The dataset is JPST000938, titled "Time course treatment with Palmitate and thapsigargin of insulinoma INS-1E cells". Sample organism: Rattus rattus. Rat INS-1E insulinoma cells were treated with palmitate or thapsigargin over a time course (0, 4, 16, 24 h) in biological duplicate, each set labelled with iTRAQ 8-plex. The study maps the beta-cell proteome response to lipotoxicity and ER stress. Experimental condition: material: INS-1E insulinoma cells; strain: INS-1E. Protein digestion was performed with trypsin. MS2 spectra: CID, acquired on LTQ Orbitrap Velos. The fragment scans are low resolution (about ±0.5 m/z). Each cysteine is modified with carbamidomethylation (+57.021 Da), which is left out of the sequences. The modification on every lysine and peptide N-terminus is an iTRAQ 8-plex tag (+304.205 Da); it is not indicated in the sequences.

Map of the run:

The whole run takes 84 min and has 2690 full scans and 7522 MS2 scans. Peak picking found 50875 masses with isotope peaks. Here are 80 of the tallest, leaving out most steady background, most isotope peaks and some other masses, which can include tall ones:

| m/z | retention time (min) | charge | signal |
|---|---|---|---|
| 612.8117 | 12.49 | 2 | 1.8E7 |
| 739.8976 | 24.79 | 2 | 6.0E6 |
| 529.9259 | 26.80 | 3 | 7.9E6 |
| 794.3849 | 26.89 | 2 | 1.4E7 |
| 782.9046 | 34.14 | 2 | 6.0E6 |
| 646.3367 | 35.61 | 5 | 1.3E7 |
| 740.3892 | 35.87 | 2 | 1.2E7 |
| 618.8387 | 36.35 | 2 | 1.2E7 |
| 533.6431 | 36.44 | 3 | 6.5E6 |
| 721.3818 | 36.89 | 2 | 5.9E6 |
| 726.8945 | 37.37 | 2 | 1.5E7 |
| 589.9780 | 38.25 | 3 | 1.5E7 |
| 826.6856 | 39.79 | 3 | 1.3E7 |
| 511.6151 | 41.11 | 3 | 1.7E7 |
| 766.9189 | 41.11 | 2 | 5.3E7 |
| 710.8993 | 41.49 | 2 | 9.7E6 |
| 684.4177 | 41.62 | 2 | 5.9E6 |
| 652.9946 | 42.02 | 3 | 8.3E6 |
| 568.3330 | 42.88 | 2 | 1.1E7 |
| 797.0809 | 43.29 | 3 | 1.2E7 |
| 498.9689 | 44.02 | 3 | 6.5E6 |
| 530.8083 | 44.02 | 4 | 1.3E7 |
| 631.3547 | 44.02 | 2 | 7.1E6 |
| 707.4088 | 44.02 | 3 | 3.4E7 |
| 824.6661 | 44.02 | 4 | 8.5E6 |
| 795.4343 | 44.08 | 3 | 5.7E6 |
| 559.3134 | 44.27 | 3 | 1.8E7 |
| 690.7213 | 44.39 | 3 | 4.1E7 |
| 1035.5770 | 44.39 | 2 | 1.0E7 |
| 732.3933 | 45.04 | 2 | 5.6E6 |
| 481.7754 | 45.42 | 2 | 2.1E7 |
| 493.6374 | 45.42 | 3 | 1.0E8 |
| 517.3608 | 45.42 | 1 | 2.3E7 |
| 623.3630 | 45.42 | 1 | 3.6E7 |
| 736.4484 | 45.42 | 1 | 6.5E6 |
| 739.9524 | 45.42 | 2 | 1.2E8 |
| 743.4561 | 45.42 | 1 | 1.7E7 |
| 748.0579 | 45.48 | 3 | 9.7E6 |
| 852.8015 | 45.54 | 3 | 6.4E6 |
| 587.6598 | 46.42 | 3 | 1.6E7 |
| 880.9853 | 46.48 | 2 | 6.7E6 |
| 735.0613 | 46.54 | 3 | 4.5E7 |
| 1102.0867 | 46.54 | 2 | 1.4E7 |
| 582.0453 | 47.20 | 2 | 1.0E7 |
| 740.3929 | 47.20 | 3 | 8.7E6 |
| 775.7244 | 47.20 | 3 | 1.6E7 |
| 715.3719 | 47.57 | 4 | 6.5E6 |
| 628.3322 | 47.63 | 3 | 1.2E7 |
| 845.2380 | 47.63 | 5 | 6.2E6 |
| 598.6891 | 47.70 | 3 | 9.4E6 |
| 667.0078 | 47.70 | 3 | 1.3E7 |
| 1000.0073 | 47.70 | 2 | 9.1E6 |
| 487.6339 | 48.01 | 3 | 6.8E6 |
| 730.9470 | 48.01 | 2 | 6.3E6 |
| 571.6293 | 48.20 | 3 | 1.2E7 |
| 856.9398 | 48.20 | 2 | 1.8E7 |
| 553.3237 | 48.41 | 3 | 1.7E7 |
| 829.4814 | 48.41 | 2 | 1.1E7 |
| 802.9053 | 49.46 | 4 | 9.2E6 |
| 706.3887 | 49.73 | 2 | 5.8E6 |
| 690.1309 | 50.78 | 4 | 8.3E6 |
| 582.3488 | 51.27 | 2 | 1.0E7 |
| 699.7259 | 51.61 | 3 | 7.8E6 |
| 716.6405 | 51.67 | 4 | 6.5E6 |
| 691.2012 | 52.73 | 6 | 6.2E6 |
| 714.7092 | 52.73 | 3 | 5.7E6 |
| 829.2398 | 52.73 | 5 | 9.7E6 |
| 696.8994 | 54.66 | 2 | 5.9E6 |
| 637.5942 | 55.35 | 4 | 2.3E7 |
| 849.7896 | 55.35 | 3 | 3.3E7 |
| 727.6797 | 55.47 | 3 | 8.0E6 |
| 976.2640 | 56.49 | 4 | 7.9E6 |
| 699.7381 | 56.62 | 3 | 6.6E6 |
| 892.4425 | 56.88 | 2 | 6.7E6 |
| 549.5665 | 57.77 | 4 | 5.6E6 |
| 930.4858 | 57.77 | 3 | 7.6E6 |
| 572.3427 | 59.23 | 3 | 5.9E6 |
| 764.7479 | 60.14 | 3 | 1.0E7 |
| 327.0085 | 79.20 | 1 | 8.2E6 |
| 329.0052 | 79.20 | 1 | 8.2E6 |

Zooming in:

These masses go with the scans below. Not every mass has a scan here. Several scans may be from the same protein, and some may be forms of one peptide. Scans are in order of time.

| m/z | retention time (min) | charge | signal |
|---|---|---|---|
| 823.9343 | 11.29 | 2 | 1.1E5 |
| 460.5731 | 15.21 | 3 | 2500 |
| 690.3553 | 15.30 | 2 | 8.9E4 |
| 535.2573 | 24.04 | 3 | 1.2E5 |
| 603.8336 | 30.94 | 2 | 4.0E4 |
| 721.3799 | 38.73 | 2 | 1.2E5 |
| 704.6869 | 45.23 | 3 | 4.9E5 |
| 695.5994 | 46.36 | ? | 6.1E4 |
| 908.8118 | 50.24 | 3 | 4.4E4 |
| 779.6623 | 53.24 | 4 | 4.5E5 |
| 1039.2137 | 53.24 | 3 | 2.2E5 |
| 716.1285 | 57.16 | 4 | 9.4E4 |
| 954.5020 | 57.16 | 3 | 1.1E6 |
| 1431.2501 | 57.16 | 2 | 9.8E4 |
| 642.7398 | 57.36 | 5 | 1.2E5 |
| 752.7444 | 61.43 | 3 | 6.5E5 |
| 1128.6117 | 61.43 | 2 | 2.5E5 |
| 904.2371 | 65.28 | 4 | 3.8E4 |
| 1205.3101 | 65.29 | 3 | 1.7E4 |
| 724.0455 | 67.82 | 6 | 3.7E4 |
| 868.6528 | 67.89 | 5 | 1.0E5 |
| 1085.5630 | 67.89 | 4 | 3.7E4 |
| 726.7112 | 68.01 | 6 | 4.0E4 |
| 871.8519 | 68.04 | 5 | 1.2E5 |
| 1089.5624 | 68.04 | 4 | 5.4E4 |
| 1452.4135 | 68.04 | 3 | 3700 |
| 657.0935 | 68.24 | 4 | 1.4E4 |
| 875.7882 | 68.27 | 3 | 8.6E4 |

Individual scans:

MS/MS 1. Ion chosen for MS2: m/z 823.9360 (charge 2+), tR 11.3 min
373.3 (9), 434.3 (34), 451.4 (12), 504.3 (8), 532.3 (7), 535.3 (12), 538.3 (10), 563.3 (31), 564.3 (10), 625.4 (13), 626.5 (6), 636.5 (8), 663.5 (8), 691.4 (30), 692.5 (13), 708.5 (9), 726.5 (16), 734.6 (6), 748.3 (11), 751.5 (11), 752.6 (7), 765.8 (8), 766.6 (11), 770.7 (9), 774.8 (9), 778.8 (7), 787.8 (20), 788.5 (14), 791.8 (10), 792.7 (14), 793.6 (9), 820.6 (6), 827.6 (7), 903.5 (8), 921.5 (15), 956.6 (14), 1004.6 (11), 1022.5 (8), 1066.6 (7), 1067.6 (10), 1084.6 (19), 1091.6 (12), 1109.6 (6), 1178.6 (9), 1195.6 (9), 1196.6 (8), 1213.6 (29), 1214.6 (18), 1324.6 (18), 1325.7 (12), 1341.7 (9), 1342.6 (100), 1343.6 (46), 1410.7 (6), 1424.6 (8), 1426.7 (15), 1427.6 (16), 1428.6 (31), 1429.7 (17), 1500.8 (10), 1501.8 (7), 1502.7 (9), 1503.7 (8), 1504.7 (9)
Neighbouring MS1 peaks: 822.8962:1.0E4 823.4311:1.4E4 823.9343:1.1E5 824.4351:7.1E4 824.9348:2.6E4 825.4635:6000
Possible sequences:
1. EEQETTSSK - 99%
Source protein: Nucleoprotein TPR (Tpr, F1MA98, Rattus norvegicus)
Fragment ions: b1 at 434.3, b2 at 563.3, b3 at 691.4, y8 at 1213.6, y7 at 1084.6, y8 M+1 at 1214.6, y4 at 726.5, b5 at 921.5, y6 at 956.6, b3 M+1 at 692.5, y3 at 625.4, y1 at 451.4, b7-H2O at 1091.6, a2 at 535.3, b6-H2O at 1004.6, y7-NH3 at 1067.6, b2 M+1 at 564.3, y2 at 538.3, y4-H2O at 708.5, b8-H2O at 1178.6, b5-H2O at 903.5, a3 at 663.5, b6 at 1022.5, y7-H2O at 1066.6, y5 at 827.6, y3 M+1 at 626.5, b7 at 1109.6, b4 at 820.6

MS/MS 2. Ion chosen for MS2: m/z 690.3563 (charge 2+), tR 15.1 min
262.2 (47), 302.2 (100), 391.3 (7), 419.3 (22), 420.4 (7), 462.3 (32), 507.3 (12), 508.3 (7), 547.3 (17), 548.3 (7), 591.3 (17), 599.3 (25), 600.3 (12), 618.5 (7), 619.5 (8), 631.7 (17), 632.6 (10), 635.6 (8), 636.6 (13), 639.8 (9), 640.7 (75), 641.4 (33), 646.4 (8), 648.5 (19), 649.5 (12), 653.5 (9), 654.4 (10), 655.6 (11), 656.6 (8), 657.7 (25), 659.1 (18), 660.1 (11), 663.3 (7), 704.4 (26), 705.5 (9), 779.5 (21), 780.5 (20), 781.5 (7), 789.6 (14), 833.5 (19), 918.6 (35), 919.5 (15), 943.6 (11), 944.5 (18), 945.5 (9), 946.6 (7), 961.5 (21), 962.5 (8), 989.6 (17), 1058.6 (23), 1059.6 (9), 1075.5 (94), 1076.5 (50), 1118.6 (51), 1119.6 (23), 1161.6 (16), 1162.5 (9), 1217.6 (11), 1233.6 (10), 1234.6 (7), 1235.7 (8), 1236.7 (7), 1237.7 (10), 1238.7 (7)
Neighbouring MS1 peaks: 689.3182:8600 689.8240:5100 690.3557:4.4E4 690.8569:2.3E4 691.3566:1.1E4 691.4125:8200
Possible sequences:
1. NQELEAESR - 99%
Source protein: Protein CASP (A0ABK0LWE7, Rattus norvegicus)
Fragment ions: b7 at 1118.6, y2 at 262.2, b5 at 918.6, y4 at 462.3, y6 at 704.4, b7 M+1 at 1119.6, b1 at 419.3, y8 at 961.5, a3 at 648.5, y7 at 833.5, y8-NH3 at 944.5, b2 at 547.3, y5 at 591.3, b6 at 989.6, b5 M+1 at 919.5, b4 at 789.6, y6 M+1 at 705.5, y8-NH3 M+1 at 945.5, y8 M+1 at 962.5, b1 M+1 at 420.4, b2 M+1 at 548.3

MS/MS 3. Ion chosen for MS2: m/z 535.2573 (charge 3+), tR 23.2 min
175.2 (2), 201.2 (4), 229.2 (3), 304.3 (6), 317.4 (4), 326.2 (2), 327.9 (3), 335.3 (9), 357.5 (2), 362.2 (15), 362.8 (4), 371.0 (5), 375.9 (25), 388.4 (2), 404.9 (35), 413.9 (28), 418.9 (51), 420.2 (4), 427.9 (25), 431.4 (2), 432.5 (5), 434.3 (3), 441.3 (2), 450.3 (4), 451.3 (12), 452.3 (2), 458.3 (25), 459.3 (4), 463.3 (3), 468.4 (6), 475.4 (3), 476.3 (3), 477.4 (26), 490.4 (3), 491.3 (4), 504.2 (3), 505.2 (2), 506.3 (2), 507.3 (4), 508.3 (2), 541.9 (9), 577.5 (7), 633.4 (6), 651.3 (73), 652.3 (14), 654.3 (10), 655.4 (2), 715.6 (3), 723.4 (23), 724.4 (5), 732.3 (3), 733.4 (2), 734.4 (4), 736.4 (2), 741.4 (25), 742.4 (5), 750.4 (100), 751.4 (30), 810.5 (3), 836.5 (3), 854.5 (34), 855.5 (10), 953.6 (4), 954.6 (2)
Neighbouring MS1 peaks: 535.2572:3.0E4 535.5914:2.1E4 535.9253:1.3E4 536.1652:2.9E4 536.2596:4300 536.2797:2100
Possible sequences:
1. EGM[Dioxidation]SIVEAM[Oxidation]ER - 90%
Source protein: Peptidyl-prolyl cis-trans isomerase A (Ppia, P10111, Rattus norvegicus)
Fragment ions: y6 at 750.4, y5 at 651.3, b5-H2O^2 at 418.9, b5 at 854.5, y6 M+1 at 751.4, b6^2 at 477.4, b5^2 at 427.9, b4 at 741.4, y6^2 at 375.9, b4-H2O at 723.4, y5 M+1 at 652.3, y3 at 451.3, b3 at 654.3, b5 M+1 at 855.5, b7^2 at 541.9, y2 at 304.3, y7^2 at 432.5, b4 M+1 at 742.4, b4-H2O M+1 at 724.4, b2 at 491.3, b6 at 953.6, a2 at 463.3, b1 at 434.3, y6-H2O at 732.3, b5-H2O at 836.5, y3 M+1 at 452.3, b6 M+1 at 954.6, y1 at 175.2, y5^2 at 326.2, b3 M+1 at 655.4

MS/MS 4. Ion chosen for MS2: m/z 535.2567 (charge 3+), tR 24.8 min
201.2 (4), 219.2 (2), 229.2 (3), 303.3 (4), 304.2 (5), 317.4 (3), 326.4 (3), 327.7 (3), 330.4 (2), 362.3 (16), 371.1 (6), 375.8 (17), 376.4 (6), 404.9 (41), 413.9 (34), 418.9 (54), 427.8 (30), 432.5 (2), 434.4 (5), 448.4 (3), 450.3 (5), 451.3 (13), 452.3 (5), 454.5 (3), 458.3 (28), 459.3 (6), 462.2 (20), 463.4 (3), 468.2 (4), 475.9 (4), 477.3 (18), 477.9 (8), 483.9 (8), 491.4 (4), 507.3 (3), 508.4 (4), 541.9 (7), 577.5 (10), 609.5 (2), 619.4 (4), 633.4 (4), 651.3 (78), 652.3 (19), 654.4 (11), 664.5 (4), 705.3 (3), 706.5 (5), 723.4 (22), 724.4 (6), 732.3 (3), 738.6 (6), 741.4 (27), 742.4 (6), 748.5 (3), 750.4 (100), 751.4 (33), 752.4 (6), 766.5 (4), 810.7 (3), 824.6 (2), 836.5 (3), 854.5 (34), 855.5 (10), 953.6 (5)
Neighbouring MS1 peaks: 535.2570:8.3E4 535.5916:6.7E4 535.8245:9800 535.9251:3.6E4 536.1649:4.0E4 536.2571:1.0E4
The same precursor as scan 3, but 2 min later. Recurring here: scan 3's b7^2, y2, y3, y5, y5^2, y6, y6^2 and y7^2.
Possible sequences:
1. EGM[Dioxidation]SIVEAM[Oxidation]ER - 90%
Source protein: Peptidyl-prolyl cis-trans isomerase A (Ppia, P10111, Rattus norvegicus)
Fragment ions: y6 at 750.4, y5 at 651.3, b5-H2O^2 at 418.9, b5 at 854.5, y6 M+1 at 751.4, b5^2 at 427.8, b4 at 741.4, b4-H2O at 723.4, y5 M+1 at 652.3, b6^2 at 477.3, y6^2 at 375.8, y3 at 451.3, b3 at 654.4, b5 M+1 at 855.5, b8^2 at 577.5, b7^2 at 541.9, b4-H2O M+1 at 724.4, b4 M+1 at 742.4, b6 at 953.6, y3 M+1 at 452.3, y2 at 304.2, b1 at 434.4, y5-H2O at 633.4, b2 at 491.4, y8^2 at 475.9, b5-H2O at 836.5, y5^2 at 326.4, y7^2 at 432.5

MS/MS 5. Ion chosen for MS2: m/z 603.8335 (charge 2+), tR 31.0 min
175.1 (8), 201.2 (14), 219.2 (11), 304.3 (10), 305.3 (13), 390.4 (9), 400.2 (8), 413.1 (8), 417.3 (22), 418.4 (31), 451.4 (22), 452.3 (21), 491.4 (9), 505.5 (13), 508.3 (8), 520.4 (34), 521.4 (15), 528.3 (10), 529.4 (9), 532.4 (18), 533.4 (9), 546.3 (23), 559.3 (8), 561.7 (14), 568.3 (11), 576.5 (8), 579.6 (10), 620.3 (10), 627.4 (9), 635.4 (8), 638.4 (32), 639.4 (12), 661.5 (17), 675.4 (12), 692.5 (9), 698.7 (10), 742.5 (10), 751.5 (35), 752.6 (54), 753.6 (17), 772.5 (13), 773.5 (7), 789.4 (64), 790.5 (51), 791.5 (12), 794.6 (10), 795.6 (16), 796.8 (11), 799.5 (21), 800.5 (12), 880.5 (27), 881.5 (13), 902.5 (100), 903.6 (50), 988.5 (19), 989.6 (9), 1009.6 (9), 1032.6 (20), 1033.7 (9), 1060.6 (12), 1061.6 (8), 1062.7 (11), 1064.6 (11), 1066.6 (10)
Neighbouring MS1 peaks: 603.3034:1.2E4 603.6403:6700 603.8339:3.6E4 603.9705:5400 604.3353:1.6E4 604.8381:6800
Possible sequences:
1. INEEIER - 50%
2. LNEELER - 50%
These differ only by I and L, which have the same mass.
Source protein: Serine/threonine-protein kinase MRCK beta (Cdc42bpb, Q7TT49, Rattus norvegicus) (or a close relative)
Fragment ions, assuming the first: y6 at 789.4, b1 at 418.4, y4 at 546.3, y3 at 417.3, b6 at 1032.6, b2 at 532.4, b3 at 661.5, b4-H2O or y6-NH3 at 772.5, y5 at 675.4, y2 at 304.3, b6 M+1 at 1033.7, a1 at 390.4, y1 at 175.1

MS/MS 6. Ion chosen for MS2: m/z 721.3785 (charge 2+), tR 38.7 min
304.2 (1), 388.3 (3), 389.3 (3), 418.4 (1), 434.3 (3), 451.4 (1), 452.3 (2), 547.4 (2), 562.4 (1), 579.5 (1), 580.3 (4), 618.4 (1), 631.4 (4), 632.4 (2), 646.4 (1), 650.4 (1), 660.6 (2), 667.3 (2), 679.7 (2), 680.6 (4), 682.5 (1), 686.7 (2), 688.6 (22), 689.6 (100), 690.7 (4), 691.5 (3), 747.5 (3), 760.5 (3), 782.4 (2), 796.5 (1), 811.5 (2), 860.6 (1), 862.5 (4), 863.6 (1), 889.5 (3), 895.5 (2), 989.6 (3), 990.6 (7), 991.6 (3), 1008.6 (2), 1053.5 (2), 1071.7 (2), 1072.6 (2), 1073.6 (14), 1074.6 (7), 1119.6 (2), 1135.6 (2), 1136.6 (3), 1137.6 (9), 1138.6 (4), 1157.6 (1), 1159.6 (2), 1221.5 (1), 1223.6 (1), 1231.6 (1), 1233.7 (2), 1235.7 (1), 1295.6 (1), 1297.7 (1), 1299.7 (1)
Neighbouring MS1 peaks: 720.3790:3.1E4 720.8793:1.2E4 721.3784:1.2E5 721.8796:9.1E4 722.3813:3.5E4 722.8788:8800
Possible sequences:
1. M[Oxidation]TEELETLR - 90%
Source protein: Serine/threonine-protein kinase MRCK beta (Cdc42bpb, Q7TT49, Rattus norvegicus)
Fragment ions: b7-NH3 at 1137.6, y8 at 990.6, y5 at 631.4, b7-NH3 M+1 at 1138.6, y3 at 389.3, y8 M+1 at 991.6, y6 at 760.5, b7-H2O at 1136.6, y7 at 889.5, b6 at 1053.5, b1 at 452.3, y5 M+1 at 632.4

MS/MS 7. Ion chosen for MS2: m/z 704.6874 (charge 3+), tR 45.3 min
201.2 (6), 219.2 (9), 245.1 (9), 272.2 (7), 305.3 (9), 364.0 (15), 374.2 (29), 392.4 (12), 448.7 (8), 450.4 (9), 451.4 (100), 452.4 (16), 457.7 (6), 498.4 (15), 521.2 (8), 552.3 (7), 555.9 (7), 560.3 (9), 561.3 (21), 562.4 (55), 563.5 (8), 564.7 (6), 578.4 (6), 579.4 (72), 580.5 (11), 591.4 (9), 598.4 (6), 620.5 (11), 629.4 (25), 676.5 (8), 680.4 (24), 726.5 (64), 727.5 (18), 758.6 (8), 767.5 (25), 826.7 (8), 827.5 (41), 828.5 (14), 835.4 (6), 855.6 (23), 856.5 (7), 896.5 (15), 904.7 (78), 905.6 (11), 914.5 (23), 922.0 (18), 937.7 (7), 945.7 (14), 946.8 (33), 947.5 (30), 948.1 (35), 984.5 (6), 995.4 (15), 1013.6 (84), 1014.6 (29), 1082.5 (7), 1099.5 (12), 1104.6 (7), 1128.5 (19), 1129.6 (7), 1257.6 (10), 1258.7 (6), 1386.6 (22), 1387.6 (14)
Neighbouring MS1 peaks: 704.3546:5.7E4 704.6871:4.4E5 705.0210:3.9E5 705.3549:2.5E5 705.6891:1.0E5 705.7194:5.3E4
Possible sequences:
1. SCQFSVDEEFQK - 99%
Source protein: Transcription initiation factor IIE subunit beta (Gtf2e2, D3ZCP9, Rattus norvegicus)
Fragment ions: y1 at 451.4, b6 at 1013.6, y2 at 579.4, y3 at 726.5, y2-NH3 at 562.4, b4 at 827.5, b6 M+1 at 1014.6, b10^2 at 767.5, b8^2 at 629.4, b3 at 680.4, b5 at 914.5, y4 at 855.6, b9 at 1386.6, y2-H2O at 561.3, b7 at 1128.5, y3 M+1 at 727.5, y1 M+1 at 452.4, y3^2 at 364.0, b6-H2O^2 at 498.4, b5-H2O at 896.5, b9 M+1 at 1387.6, b4 M+1 at 828.5, y6 at 1099.5, b1 at 392.4, y2 M+1 at 580.5, b8-H2O^2 at 620.5, b8 at 1257.6, y2-NH3 M+1 at 563.5, b10-H2O^2 at 758.6, y6-NH3 at 1082.5, b7 M+1 at 1129.6, b2 at 552.3, y4 M+1 at 856.5, b7-H2O^2 at 555.9, y5 at 984.5, b8 M+1 at 1258.7, b5^2 at 457.7

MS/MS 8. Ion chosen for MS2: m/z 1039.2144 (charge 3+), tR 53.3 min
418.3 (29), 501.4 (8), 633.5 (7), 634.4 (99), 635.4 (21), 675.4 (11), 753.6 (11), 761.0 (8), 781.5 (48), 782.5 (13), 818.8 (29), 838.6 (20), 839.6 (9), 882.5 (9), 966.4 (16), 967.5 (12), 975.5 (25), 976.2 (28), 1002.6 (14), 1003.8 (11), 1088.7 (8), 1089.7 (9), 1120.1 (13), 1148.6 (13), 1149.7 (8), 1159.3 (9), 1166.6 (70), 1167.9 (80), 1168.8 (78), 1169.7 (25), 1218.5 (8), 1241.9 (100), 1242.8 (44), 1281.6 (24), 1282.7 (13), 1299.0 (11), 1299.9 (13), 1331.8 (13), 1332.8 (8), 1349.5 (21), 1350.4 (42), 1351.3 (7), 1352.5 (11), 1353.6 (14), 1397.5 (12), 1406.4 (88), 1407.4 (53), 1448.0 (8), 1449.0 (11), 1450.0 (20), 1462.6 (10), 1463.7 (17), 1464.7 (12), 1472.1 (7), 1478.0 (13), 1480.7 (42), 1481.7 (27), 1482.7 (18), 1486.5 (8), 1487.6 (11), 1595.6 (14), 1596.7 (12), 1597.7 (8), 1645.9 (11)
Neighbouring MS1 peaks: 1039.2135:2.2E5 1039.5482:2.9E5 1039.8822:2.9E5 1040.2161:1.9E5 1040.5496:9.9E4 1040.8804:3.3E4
Possible sequences:
1. LTDFPPIKDQADEAQYCQLVR - 99%
Source protein: Branched-chain alpha-ketoacid dehydrogenase kinase (Bckdk, Q00972, Rattus norvegicus)
Fragment ions: y18^2 at 1241.9, b3 at 634.4, y17^2 at 1167.9, y9 at 1166.6, b4 at 781.5, y12 at 1480.7, b9^2 at 818.8, b1 at 418.3, y12 M+1 at 1481.7, b6 or b12^2 at 975.5, y10 at 1281.6, b3 M+1 at 635.4, y6 at 838.6, y12-NH3 at 1463.7, y7 at 966.4, y13 at 1595.6, y9-H2O at 1148.6, y10 M+1 at 1282.7, b4 M+1 at 782.5, y13 M+1 at 1596.7, y12-NH3 M+1 at 1464.7, y7 M+1 at 967.5, y11 at 1352.5, y5 at 675.4, y6 M+1 at 839.6, b10^2 at 882.5, y17-H2O^2 at 1159.3, y9-H2O M+1 at 1149.7, b8^2 at 761.0, b7 at 1088.7, b2-H2O at 501.4

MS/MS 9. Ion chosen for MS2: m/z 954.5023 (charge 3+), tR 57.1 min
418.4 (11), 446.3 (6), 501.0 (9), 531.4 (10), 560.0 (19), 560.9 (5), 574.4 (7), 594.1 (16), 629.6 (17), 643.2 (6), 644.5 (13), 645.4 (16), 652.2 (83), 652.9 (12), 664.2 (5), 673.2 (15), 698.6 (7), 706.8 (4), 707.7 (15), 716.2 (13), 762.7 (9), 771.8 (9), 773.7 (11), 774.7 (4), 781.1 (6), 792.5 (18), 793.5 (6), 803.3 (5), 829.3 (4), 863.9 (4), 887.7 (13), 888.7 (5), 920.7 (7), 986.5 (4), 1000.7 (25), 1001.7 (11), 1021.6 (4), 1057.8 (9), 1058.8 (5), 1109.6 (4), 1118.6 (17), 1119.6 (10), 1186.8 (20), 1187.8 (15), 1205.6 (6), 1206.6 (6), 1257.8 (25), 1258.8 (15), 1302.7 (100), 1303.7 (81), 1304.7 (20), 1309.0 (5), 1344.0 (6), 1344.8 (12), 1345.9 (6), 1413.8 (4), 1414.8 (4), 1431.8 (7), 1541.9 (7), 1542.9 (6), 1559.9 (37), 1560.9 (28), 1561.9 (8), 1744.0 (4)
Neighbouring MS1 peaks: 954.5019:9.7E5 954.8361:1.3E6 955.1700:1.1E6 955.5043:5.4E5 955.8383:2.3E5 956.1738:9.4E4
Possible sequences:
1. ILLENLGEASSQPSPTQFAQEAAR - 99%
Source protein: Vacuolar protein sorting 13 homolog C (Vps13c, A0A8I5ZMR7, Rattus norvegicus)
Fragment ions: y12 at 1302.7, y12^2 at 652.2, y12 M+1 at 1303.7, b12 at 1559.9, b12 M+1 at 1560.9, b9 at 1257.8, b6 at 1000.7, b8 at 1186.8, y10^2 at 560.0, y7 at 792.5, b9^2 at 629.6, y10 at 1118.6, b8^2 at 594.1, y6 at 645.4, b9 M+1 at 1258.8, b8 M+1 at 1187.8, b3 at 644.5, b5 at 887.7, y13^2 at 716.2, b10 at 1344.8, b4 at 773.7, b1 at 418.4, b6 M+1 at 1001.7, b2 at 531.4, y10 M+1 at 1119.6, b12-H2O^2 at 771.8, b7 at 1057.8, b6^2 at 501.0, y5 at 574.4, y8 at 920.7, b11 at 1431.8, b12-H2O at 1541.9, b10 M+1 at 1345.9, y11 at 1205.6, y4 at 446.3, y7 M+1 at 793.5, b5 M+1 at 888.7, b22^2 at 1309.0, b7 M+1 at 1058.8, b14 at 1744.0, b4 M+1 at 774.7, y9 at 1021.6

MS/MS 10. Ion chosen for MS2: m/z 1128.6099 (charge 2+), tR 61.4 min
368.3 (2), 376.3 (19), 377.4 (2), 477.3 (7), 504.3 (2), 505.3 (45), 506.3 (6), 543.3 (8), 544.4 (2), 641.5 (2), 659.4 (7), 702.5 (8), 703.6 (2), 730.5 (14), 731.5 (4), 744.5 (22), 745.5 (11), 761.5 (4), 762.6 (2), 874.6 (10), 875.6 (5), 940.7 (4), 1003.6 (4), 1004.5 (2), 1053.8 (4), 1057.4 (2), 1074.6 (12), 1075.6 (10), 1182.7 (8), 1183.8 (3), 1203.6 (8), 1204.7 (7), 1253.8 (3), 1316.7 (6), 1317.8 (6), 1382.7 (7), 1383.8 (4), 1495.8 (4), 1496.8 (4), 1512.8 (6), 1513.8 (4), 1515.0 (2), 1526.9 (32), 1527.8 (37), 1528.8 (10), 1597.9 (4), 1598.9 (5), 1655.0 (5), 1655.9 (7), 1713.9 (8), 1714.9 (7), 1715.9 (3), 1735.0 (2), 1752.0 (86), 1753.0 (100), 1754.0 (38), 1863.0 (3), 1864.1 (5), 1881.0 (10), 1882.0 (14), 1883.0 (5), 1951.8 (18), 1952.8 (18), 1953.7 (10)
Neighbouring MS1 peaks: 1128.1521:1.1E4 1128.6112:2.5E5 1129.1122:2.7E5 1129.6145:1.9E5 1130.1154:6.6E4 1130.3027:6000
Possible sequences:
1. AEPGAPLLEAELW[Dioxidation]PSLAR - 90%
Source protein: Protein-glucosylgalactosylhydroxylysine glucosidase (Pgghg, A6HXL9, Rattus norvegicus)
Fragment ions: y16 M+1 at 1753.0, y16 at 1752.0, b2 at 505.3, y13 M+1 at 1527.8, y13 at 1526.9, y6-NH3 at 744.5, b1 at 376.3, y17 M+1 at 1882.0, b5 at 730.5, y9 at 1074.6, y6-NH3 M+1 at 745.5, y17 at 1881.0, y7 at 874.6, y9 M+1 at 1075.6, b9 at 1182.7, b13 at 1713.9, y5 at 543.3, a5 at 702.5, y10 at 1203.6, a2 at 477.3, b11 at 1382.7, b13 M+1 at 1714.9, y10 M+1 at 1204.7, b4 at 659.4, y11 M+1 at 1317.8, b2 M+1 at 506.3, y11 at 1316.7, y7 M+1 at 875.6, y15 at 1655.0, y17-NH3 at 1864.1, b7 at 940.7, y8 at 1003.6, b5 M+1 at 731.5, y6 at 761.5, b11 M+1 at 1383.8, b12 M+1 at 1496.8, b12 at 1495.8, y14 at 1597.9, b8 at 1053.8, b9 M+1 at 1183.8, y17-H2O at 1863.0, b10 at 1253.8, b1 M+1 at 377.4, y5 M+1 at 544.4, y8 M+1 at 1004.5, y16-NH3 at 1735.0, y6 M+1 at 762.6, b4-H2O at 641.5

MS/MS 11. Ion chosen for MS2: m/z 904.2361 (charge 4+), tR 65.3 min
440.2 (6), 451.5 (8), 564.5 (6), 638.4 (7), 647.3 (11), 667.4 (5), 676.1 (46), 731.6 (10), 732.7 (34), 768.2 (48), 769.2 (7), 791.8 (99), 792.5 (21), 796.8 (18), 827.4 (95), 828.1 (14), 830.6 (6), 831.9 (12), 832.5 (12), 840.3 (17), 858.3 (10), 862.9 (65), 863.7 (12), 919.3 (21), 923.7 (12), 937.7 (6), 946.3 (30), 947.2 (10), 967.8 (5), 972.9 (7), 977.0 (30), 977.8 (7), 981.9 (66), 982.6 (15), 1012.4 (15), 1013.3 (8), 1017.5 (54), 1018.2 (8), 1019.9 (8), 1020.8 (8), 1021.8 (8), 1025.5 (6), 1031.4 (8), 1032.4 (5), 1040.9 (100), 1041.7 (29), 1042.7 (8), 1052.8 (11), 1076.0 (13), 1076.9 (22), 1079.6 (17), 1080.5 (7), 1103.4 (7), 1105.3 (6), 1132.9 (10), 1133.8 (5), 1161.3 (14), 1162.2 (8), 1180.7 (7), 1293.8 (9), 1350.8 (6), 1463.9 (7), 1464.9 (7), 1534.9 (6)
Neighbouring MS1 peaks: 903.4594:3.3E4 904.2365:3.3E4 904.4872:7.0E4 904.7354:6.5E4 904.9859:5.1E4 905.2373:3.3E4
Possible sequences:
1. SW[Dioxidation]SLLEQLGLAGADLAAPGVQQQLELERER - 85%
Source protein: Serine/threonine-protein kinase N1 (Pkn1, Q63433, Rattus norvegicus)
Fragment ions: y19^2 at 1040.9, y13^2 at 791.8, y14^2 at 827.4, b16^2 at 981.9, y15^2 at 862.9, b17^2 at 1017.5, b9^2 at 676.1, b10^2 at 732.7, y17^2 at 977.0, b15^2 at 946.3, y16^2 at 919.3, y18^2 at 1012.4, y22^2 at 1161.3, y20^2 at 1076.0, b5 at 923.7, b8^2 at 647.3, b6 at 1052.8, y21^2 at 1132.9, b8 at 1293.8, b7 at 1180.7, b10 at 1463.9, b10 M+1 at 1464.9, b11 at 1534.9, b9 at 1350.8

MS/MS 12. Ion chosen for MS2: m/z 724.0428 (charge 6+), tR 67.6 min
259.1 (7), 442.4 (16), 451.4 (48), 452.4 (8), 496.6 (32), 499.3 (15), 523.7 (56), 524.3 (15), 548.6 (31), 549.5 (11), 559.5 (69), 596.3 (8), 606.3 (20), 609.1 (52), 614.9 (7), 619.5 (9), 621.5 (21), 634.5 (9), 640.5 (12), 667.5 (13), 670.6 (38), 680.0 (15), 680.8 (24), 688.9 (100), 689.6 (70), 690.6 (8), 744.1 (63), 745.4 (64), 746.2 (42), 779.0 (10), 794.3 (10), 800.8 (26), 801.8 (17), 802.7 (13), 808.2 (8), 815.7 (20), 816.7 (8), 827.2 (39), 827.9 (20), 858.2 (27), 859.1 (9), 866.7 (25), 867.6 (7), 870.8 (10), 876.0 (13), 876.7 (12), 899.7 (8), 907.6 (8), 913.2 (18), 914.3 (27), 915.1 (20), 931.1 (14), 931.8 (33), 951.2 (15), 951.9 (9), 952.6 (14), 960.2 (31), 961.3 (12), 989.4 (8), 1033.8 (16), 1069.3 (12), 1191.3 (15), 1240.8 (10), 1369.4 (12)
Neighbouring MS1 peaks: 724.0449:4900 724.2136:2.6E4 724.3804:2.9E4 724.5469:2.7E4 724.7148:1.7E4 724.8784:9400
Possible sequences:
1. HVVLDEVDQM[Oxidation]LDM[Oxidation]GFADQVEEILCVAYKK - 99%
Source protein: Nucleolar RNA helicase 2 (Ddx21, Q3B8Q1, Rattus norvegicus)
Fragment ions: y6^2 at 688.9, y4^2 at 559.5, y7^2 at 745.4, b10^2 at 744.1, y5^2 at 609.1, y1 at 451.4, b9^2 at 670.6, b13^2 at 931.8, b14^2 at 960.2, b7^2 at 548.6, y18^3 at 914.3, b12^2 at 858.2, b11^2 at 800.8, y9^2 or y2-NH3 at 866.7, b8^2 at 606.3, b15^2 at 1033.8, b1 at 442.4, b6^2 at 499.3, y10^2 at 931.1, y17^3 at 876.0, b16^2 at 1069.3, b3 at 640.5, b21^2 at 1369.4, y15^3 at 808.2, y1 M+1 at 452.4

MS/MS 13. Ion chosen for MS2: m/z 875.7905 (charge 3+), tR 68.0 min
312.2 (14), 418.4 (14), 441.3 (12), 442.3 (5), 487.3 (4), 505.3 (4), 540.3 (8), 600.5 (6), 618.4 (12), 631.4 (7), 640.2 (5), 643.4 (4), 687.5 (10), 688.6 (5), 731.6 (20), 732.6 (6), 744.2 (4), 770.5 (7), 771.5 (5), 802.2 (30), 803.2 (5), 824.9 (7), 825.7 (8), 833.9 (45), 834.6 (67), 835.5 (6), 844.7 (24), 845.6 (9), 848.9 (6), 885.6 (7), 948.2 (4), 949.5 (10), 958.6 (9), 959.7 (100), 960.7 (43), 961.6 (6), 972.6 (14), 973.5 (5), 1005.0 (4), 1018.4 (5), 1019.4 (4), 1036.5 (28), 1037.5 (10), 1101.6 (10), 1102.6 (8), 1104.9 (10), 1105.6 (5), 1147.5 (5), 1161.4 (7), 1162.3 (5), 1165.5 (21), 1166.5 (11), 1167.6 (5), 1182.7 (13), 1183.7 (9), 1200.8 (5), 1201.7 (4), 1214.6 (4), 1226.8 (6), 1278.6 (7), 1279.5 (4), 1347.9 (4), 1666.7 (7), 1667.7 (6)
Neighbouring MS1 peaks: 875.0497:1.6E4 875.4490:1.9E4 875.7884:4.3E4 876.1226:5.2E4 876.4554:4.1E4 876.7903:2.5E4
Possible sequences:
1. ISLLLDPGSFLESDM[Oxidation]FVEHR - 99%
Source protein: Propionyl-CoA carboxylase beta chain, mitochondrial (Pccb, P07633, Rattus norvegicus)
Fragment ions: b6 at 959.7, y14^2 at 833.9, b6 M+1 at 960.7, y8 at 1036.5, b5 at 844.7, y9 at 1165.5, b4 at 731.6, y2 at 312.2, b1 at 418.4, b9-H2O at 1182.7, b3 at 618.4, y3 at 441.3, y9 M+1 at 1166.5, y5 at 687.5, y19^2 at 1104.9, y8 M+1 at 1037.5, y7 at 949.5, b9-H2O M+1 at 1183.7, b5 M+1 at 845.6, y4 at 540.3, y14 at 1666.7, y14-H2O^2 at 824.9, y10 at 1278.6, b3-H2O at 600.5, b4 M+1 at 732.6, y14 M+1 at 1667.7, y5 M+1 at 688.6, y8-H2O at 1018.4, y3 M+1 at 442.3, y9-H2O at 1147.5, b9 at 1200.8, b2-H2O at 487.3, b2 at 505.3, y10 M+1 at 1279.5, y8-H2O M+1 at 1019.4, b9 M+1 at 1201.7, y16^2 at 948.2, b10 at 1347.9

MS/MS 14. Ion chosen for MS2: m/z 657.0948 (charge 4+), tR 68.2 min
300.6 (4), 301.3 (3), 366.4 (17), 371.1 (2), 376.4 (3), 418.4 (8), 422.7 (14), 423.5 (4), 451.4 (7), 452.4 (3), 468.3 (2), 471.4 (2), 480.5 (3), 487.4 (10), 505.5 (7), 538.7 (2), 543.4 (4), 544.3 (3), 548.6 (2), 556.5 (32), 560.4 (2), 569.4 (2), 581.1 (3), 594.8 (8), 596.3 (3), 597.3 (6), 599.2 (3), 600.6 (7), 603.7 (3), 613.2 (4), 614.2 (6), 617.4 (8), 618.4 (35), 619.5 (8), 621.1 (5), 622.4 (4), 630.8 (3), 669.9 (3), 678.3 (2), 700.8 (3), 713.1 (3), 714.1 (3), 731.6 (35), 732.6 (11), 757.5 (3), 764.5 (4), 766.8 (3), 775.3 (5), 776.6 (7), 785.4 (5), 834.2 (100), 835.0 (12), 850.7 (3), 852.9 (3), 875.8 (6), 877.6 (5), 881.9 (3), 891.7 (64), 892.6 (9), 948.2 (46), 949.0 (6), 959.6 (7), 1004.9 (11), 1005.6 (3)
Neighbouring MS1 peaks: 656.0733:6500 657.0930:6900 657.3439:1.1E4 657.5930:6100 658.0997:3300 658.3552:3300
Same neutral mass as scan 13, in a different charge state and at about the same time. Shared peaks include scan 13's b1, b2, b3, b4, b6, y14^2 and y16^2.
Possible sequences:
1. ISLLLDPGSFLESDM[Oxidation]FVEHR - 95%
Source protein: Propionyl-CoA carboxylase beta chain, mitochondrial (Pccb, P07633, Rattus norvegicus)
Fragment ions: y14^2 at 834.2, y15^2 at 891.7, y16^2 at 948.2, b3 at 618.4, b4 at 731.6, y14^3 at 556.5, b4^2 at 366.4, b5^2 at 422.7, b4 M+1 at 732.6, y17^2 at 1004.9, b2-H2O at 487.4, y15^3 at 594.8, b1 at 418.4, b3 M+1 at 619.5, b6 at 959.6, b2 at 505.5, y13^2 at 785.4

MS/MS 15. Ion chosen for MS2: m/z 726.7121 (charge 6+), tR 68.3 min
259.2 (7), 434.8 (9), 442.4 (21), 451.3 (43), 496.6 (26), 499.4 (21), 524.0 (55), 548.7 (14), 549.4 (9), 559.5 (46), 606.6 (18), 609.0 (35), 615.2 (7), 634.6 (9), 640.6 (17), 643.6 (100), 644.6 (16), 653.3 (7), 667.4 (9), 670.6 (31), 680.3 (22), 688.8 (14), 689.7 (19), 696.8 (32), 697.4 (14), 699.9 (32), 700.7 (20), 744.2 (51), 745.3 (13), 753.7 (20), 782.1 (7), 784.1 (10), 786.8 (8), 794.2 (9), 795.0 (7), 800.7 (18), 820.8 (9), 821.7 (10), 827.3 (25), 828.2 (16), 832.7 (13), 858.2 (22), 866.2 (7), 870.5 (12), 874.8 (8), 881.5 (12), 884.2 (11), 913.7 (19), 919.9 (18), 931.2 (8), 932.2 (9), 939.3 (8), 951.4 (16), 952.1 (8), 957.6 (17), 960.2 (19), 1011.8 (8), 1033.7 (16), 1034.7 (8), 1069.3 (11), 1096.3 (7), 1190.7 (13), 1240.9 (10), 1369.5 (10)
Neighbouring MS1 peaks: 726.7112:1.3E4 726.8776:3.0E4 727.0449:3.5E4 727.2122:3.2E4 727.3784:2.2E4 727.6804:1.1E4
Compared with scan 12, this peptide measures about 16.02 Da heavier. Shared peaks include that scan's b8^2, b9^2, b10^2, b11^2, b12^2, y1, y4^2 and y5^2. Moved by the same mass, divided by the ion's charge: scan 12's y17^3 to 881.5, y18^3 to 919.9.
Possible sequences:
1. HVVLDEVDQM[Oxidation]LDM[Dioxidation]GFADQVEEILCVAYKK - 80%
Source protein: Nucleolar RNA helicase 2 (Ddx21, Q3B8Q1, Rattus norvegicus), if the peptide is right
Fragment ions: y3^2 at 524.0, b10^2 at 744.2, y4^2 at 559.5, y1 at 451.3, y5^2 at 609.0, b9^2 at 670.6, b12^2 at 858.2, b1 at 442.4, b6^2 at 499.4, b4 at 753.7, y18^3 at 919.9, b8^2 at 606.6, b11^2 at 800.7, b3 at 640.6, y19^3 at 957.6, y17^3 at 881.5, b5^2 at 434.8

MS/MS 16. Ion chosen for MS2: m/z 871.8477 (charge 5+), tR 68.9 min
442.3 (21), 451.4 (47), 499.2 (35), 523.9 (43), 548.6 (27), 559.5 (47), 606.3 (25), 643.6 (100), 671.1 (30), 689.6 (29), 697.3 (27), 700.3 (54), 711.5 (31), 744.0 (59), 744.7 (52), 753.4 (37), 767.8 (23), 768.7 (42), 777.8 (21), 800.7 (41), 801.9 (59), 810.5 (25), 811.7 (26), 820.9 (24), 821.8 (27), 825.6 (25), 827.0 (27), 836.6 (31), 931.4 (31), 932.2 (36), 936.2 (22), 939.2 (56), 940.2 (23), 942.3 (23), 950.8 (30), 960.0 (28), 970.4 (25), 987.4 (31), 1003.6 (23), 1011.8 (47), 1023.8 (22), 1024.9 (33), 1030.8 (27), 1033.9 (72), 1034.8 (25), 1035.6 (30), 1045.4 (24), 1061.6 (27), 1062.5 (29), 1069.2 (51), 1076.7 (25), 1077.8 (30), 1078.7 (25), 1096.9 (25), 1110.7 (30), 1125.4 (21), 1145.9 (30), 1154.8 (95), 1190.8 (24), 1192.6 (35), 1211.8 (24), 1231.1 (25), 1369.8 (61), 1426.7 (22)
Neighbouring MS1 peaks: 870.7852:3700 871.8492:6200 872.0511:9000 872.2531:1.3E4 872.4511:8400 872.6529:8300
Against scan 12, this peptide measures about 15.99 Da heavier. Shared peaks include that scan's b1, b6^2, b8^2, b10^2, b11^2, y1 and y4^2.
Possible sequences:
1. HVVLDEVDQM[Oxidation]LDM[Dioxidation]GFADQVEEILCVAYKK - 85%
Source protein: Nucleolar RNA helicase 2 (Ddx21, Q3B8Q1, Rattus norvegicus)
Fragment ions: b10^2 at 744.0, y1 at 451.4, y4^2 at 559.5, y3^2 at 523.9, b11^2 at 800.7, b4 at 753.4, b6^2 at 499.2, y16^3 at 827.0, b8^2 at 606.3, b1 at 442.3

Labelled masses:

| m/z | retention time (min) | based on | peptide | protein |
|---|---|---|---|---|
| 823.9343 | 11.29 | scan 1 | EEQETTSSK | Tpr |
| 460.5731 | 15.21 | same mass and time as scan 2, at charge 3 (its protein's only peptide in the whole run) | NQELEAESR | Protein CASP (A0ABK0LWE7) (rests on one peptide) |
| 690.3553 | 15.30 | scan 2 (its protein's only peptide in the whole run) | NQELEAESR | Protein CASP (A0ABK0LWE7) (rests on one peptide) |
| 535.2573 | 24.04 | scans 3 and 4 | EGM[Dioxidation]SIVEAM[Oxidation]ER | Ppia |
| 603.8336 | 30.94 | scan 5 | INEEIER (I or L uncertain) | Cdc42bpb (or a close relative) |
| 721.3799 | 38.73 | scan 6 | M[Oxidation]TEELETLR | Cdc42bpb |
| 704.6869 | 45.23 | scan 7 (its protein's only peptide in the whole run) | SCQFSVDEEFQK | Gtf2e2 (rests on one peptide) |
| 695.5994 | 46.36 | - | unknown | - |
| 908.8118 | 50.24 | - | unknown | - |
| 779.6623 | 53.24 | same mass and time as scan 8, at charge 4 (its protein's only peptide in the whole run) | LTDFPPIKDQADEAQYCQLVR | Bckdk (rests on one peptide) |
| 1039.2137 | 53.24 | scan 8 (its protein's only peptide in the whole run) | LTDFPPIKDQADEAQYCQLVR | Bckdk (rests on one peptide) |
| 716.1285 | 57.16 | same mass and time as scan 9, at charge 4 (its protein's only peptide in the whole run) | ILLENLGEASSQPSPTQFAQEAAR | Vps13c (rests on one peptide) |
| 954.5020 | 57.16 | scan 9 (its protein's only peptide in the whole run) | ILLENLGEASSQPSPTQFAQEAAR | Vps13c (rests on one peptide) |
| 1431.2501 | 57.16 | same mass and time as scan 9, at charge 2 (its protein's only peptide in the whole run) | ILLENLGEASSQPSPTQFAQEAAR | Vps13c (rests on one peptide) |
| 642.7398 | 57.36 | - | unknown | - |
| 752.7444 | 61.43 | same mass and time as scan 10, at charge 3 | AEPGAPLLEAELW[Dioxidation]PSLAR | Pgghg |
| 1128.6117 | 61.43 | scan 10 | AEPGAPLLEAELW[Dioxidation]PSLAR | Pgghg |
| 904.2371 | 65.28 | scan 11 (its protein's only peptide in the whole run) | SW[Dioxidation]SLLEQLGLAGADLAAPGVQQQLELERER | Pkn1 (rests on one peptide) |
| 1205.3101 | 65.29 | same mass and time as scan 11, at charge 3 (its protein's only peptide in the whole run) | SW[Dioxidation]SLLEQLGLAGADLAAPGVQQQLELERER | Pkn1 (rests on one peptide) |
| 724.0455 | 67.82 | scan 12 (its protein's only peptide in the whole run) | HVVLDEVDQM[Oxidation]LDM[Oxidation]GFADQVEEILCVAYKK | Ddx21 (rests on one peptide) |
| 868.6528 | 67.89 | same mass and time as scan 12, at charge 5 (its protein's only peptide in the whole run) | HVVLDEVDQM[Oxidation]LDM[Oxidation]GFADQVEEILCVAYKK | Ddx21 (rests on one peptide) |
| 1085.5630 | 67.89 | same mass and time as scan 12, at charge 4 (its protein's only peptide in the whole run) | HVVLDEVDQM[Oxidation]LDM[Oxidation]GFADQVEEILCVAYKK | Ddx21 (rests on one peptide) |
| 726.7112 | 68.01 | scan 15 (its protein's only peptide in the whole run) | HVVLDEVDQM[Oxidation]LDM[Dioxidation]GFADQVEEILCVAYKK (uncertain) | Ddx21, if the peptide is right (rests on one peptide) |
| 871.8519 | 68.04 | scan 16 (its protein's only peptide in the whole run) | HVVLDEVDQM[Oxidation]LDM[Dioxidation]GFADQVEEILCVAYKK | Ddx21 (rests on one peptide) |
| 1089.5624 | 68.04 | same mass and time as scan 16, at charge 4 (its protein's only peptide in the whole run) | HVVLDEVDQM[Oxidation]LDM[Dioxidation]GFADQVEEILCVAYKK | Ddx21 (rests on one peptide) |
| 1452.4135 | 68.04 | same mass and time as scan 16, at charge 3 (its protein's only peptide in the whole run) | HVVLDEVDQM[Oxidation]LDM[Dioxidation]GFADQVEEILCVAYKK | Ddx21 (rests on one peptide) |
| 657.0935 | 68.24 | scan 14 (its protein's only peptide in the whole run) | ISLLLDPGSFLESDM[Oxidation]FVEHR | Pccb (rests on one peptide) |
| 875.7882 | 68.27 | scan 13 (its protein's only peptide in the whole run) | ISLLLDPGSFLESDM[Oxidation]FVEHR | Pccb (rests on one peptide) |

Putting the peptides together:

- Scans 5 and 6: 2 peptides of Serine/threonine-protein kinase MRCK beta (Cdc42bpb, Q7TT49, Rattus norvegicus). These scans cover residues 490-496 and 842-850 of its 1713 residues. 1 of the peptides could also come from a close relative.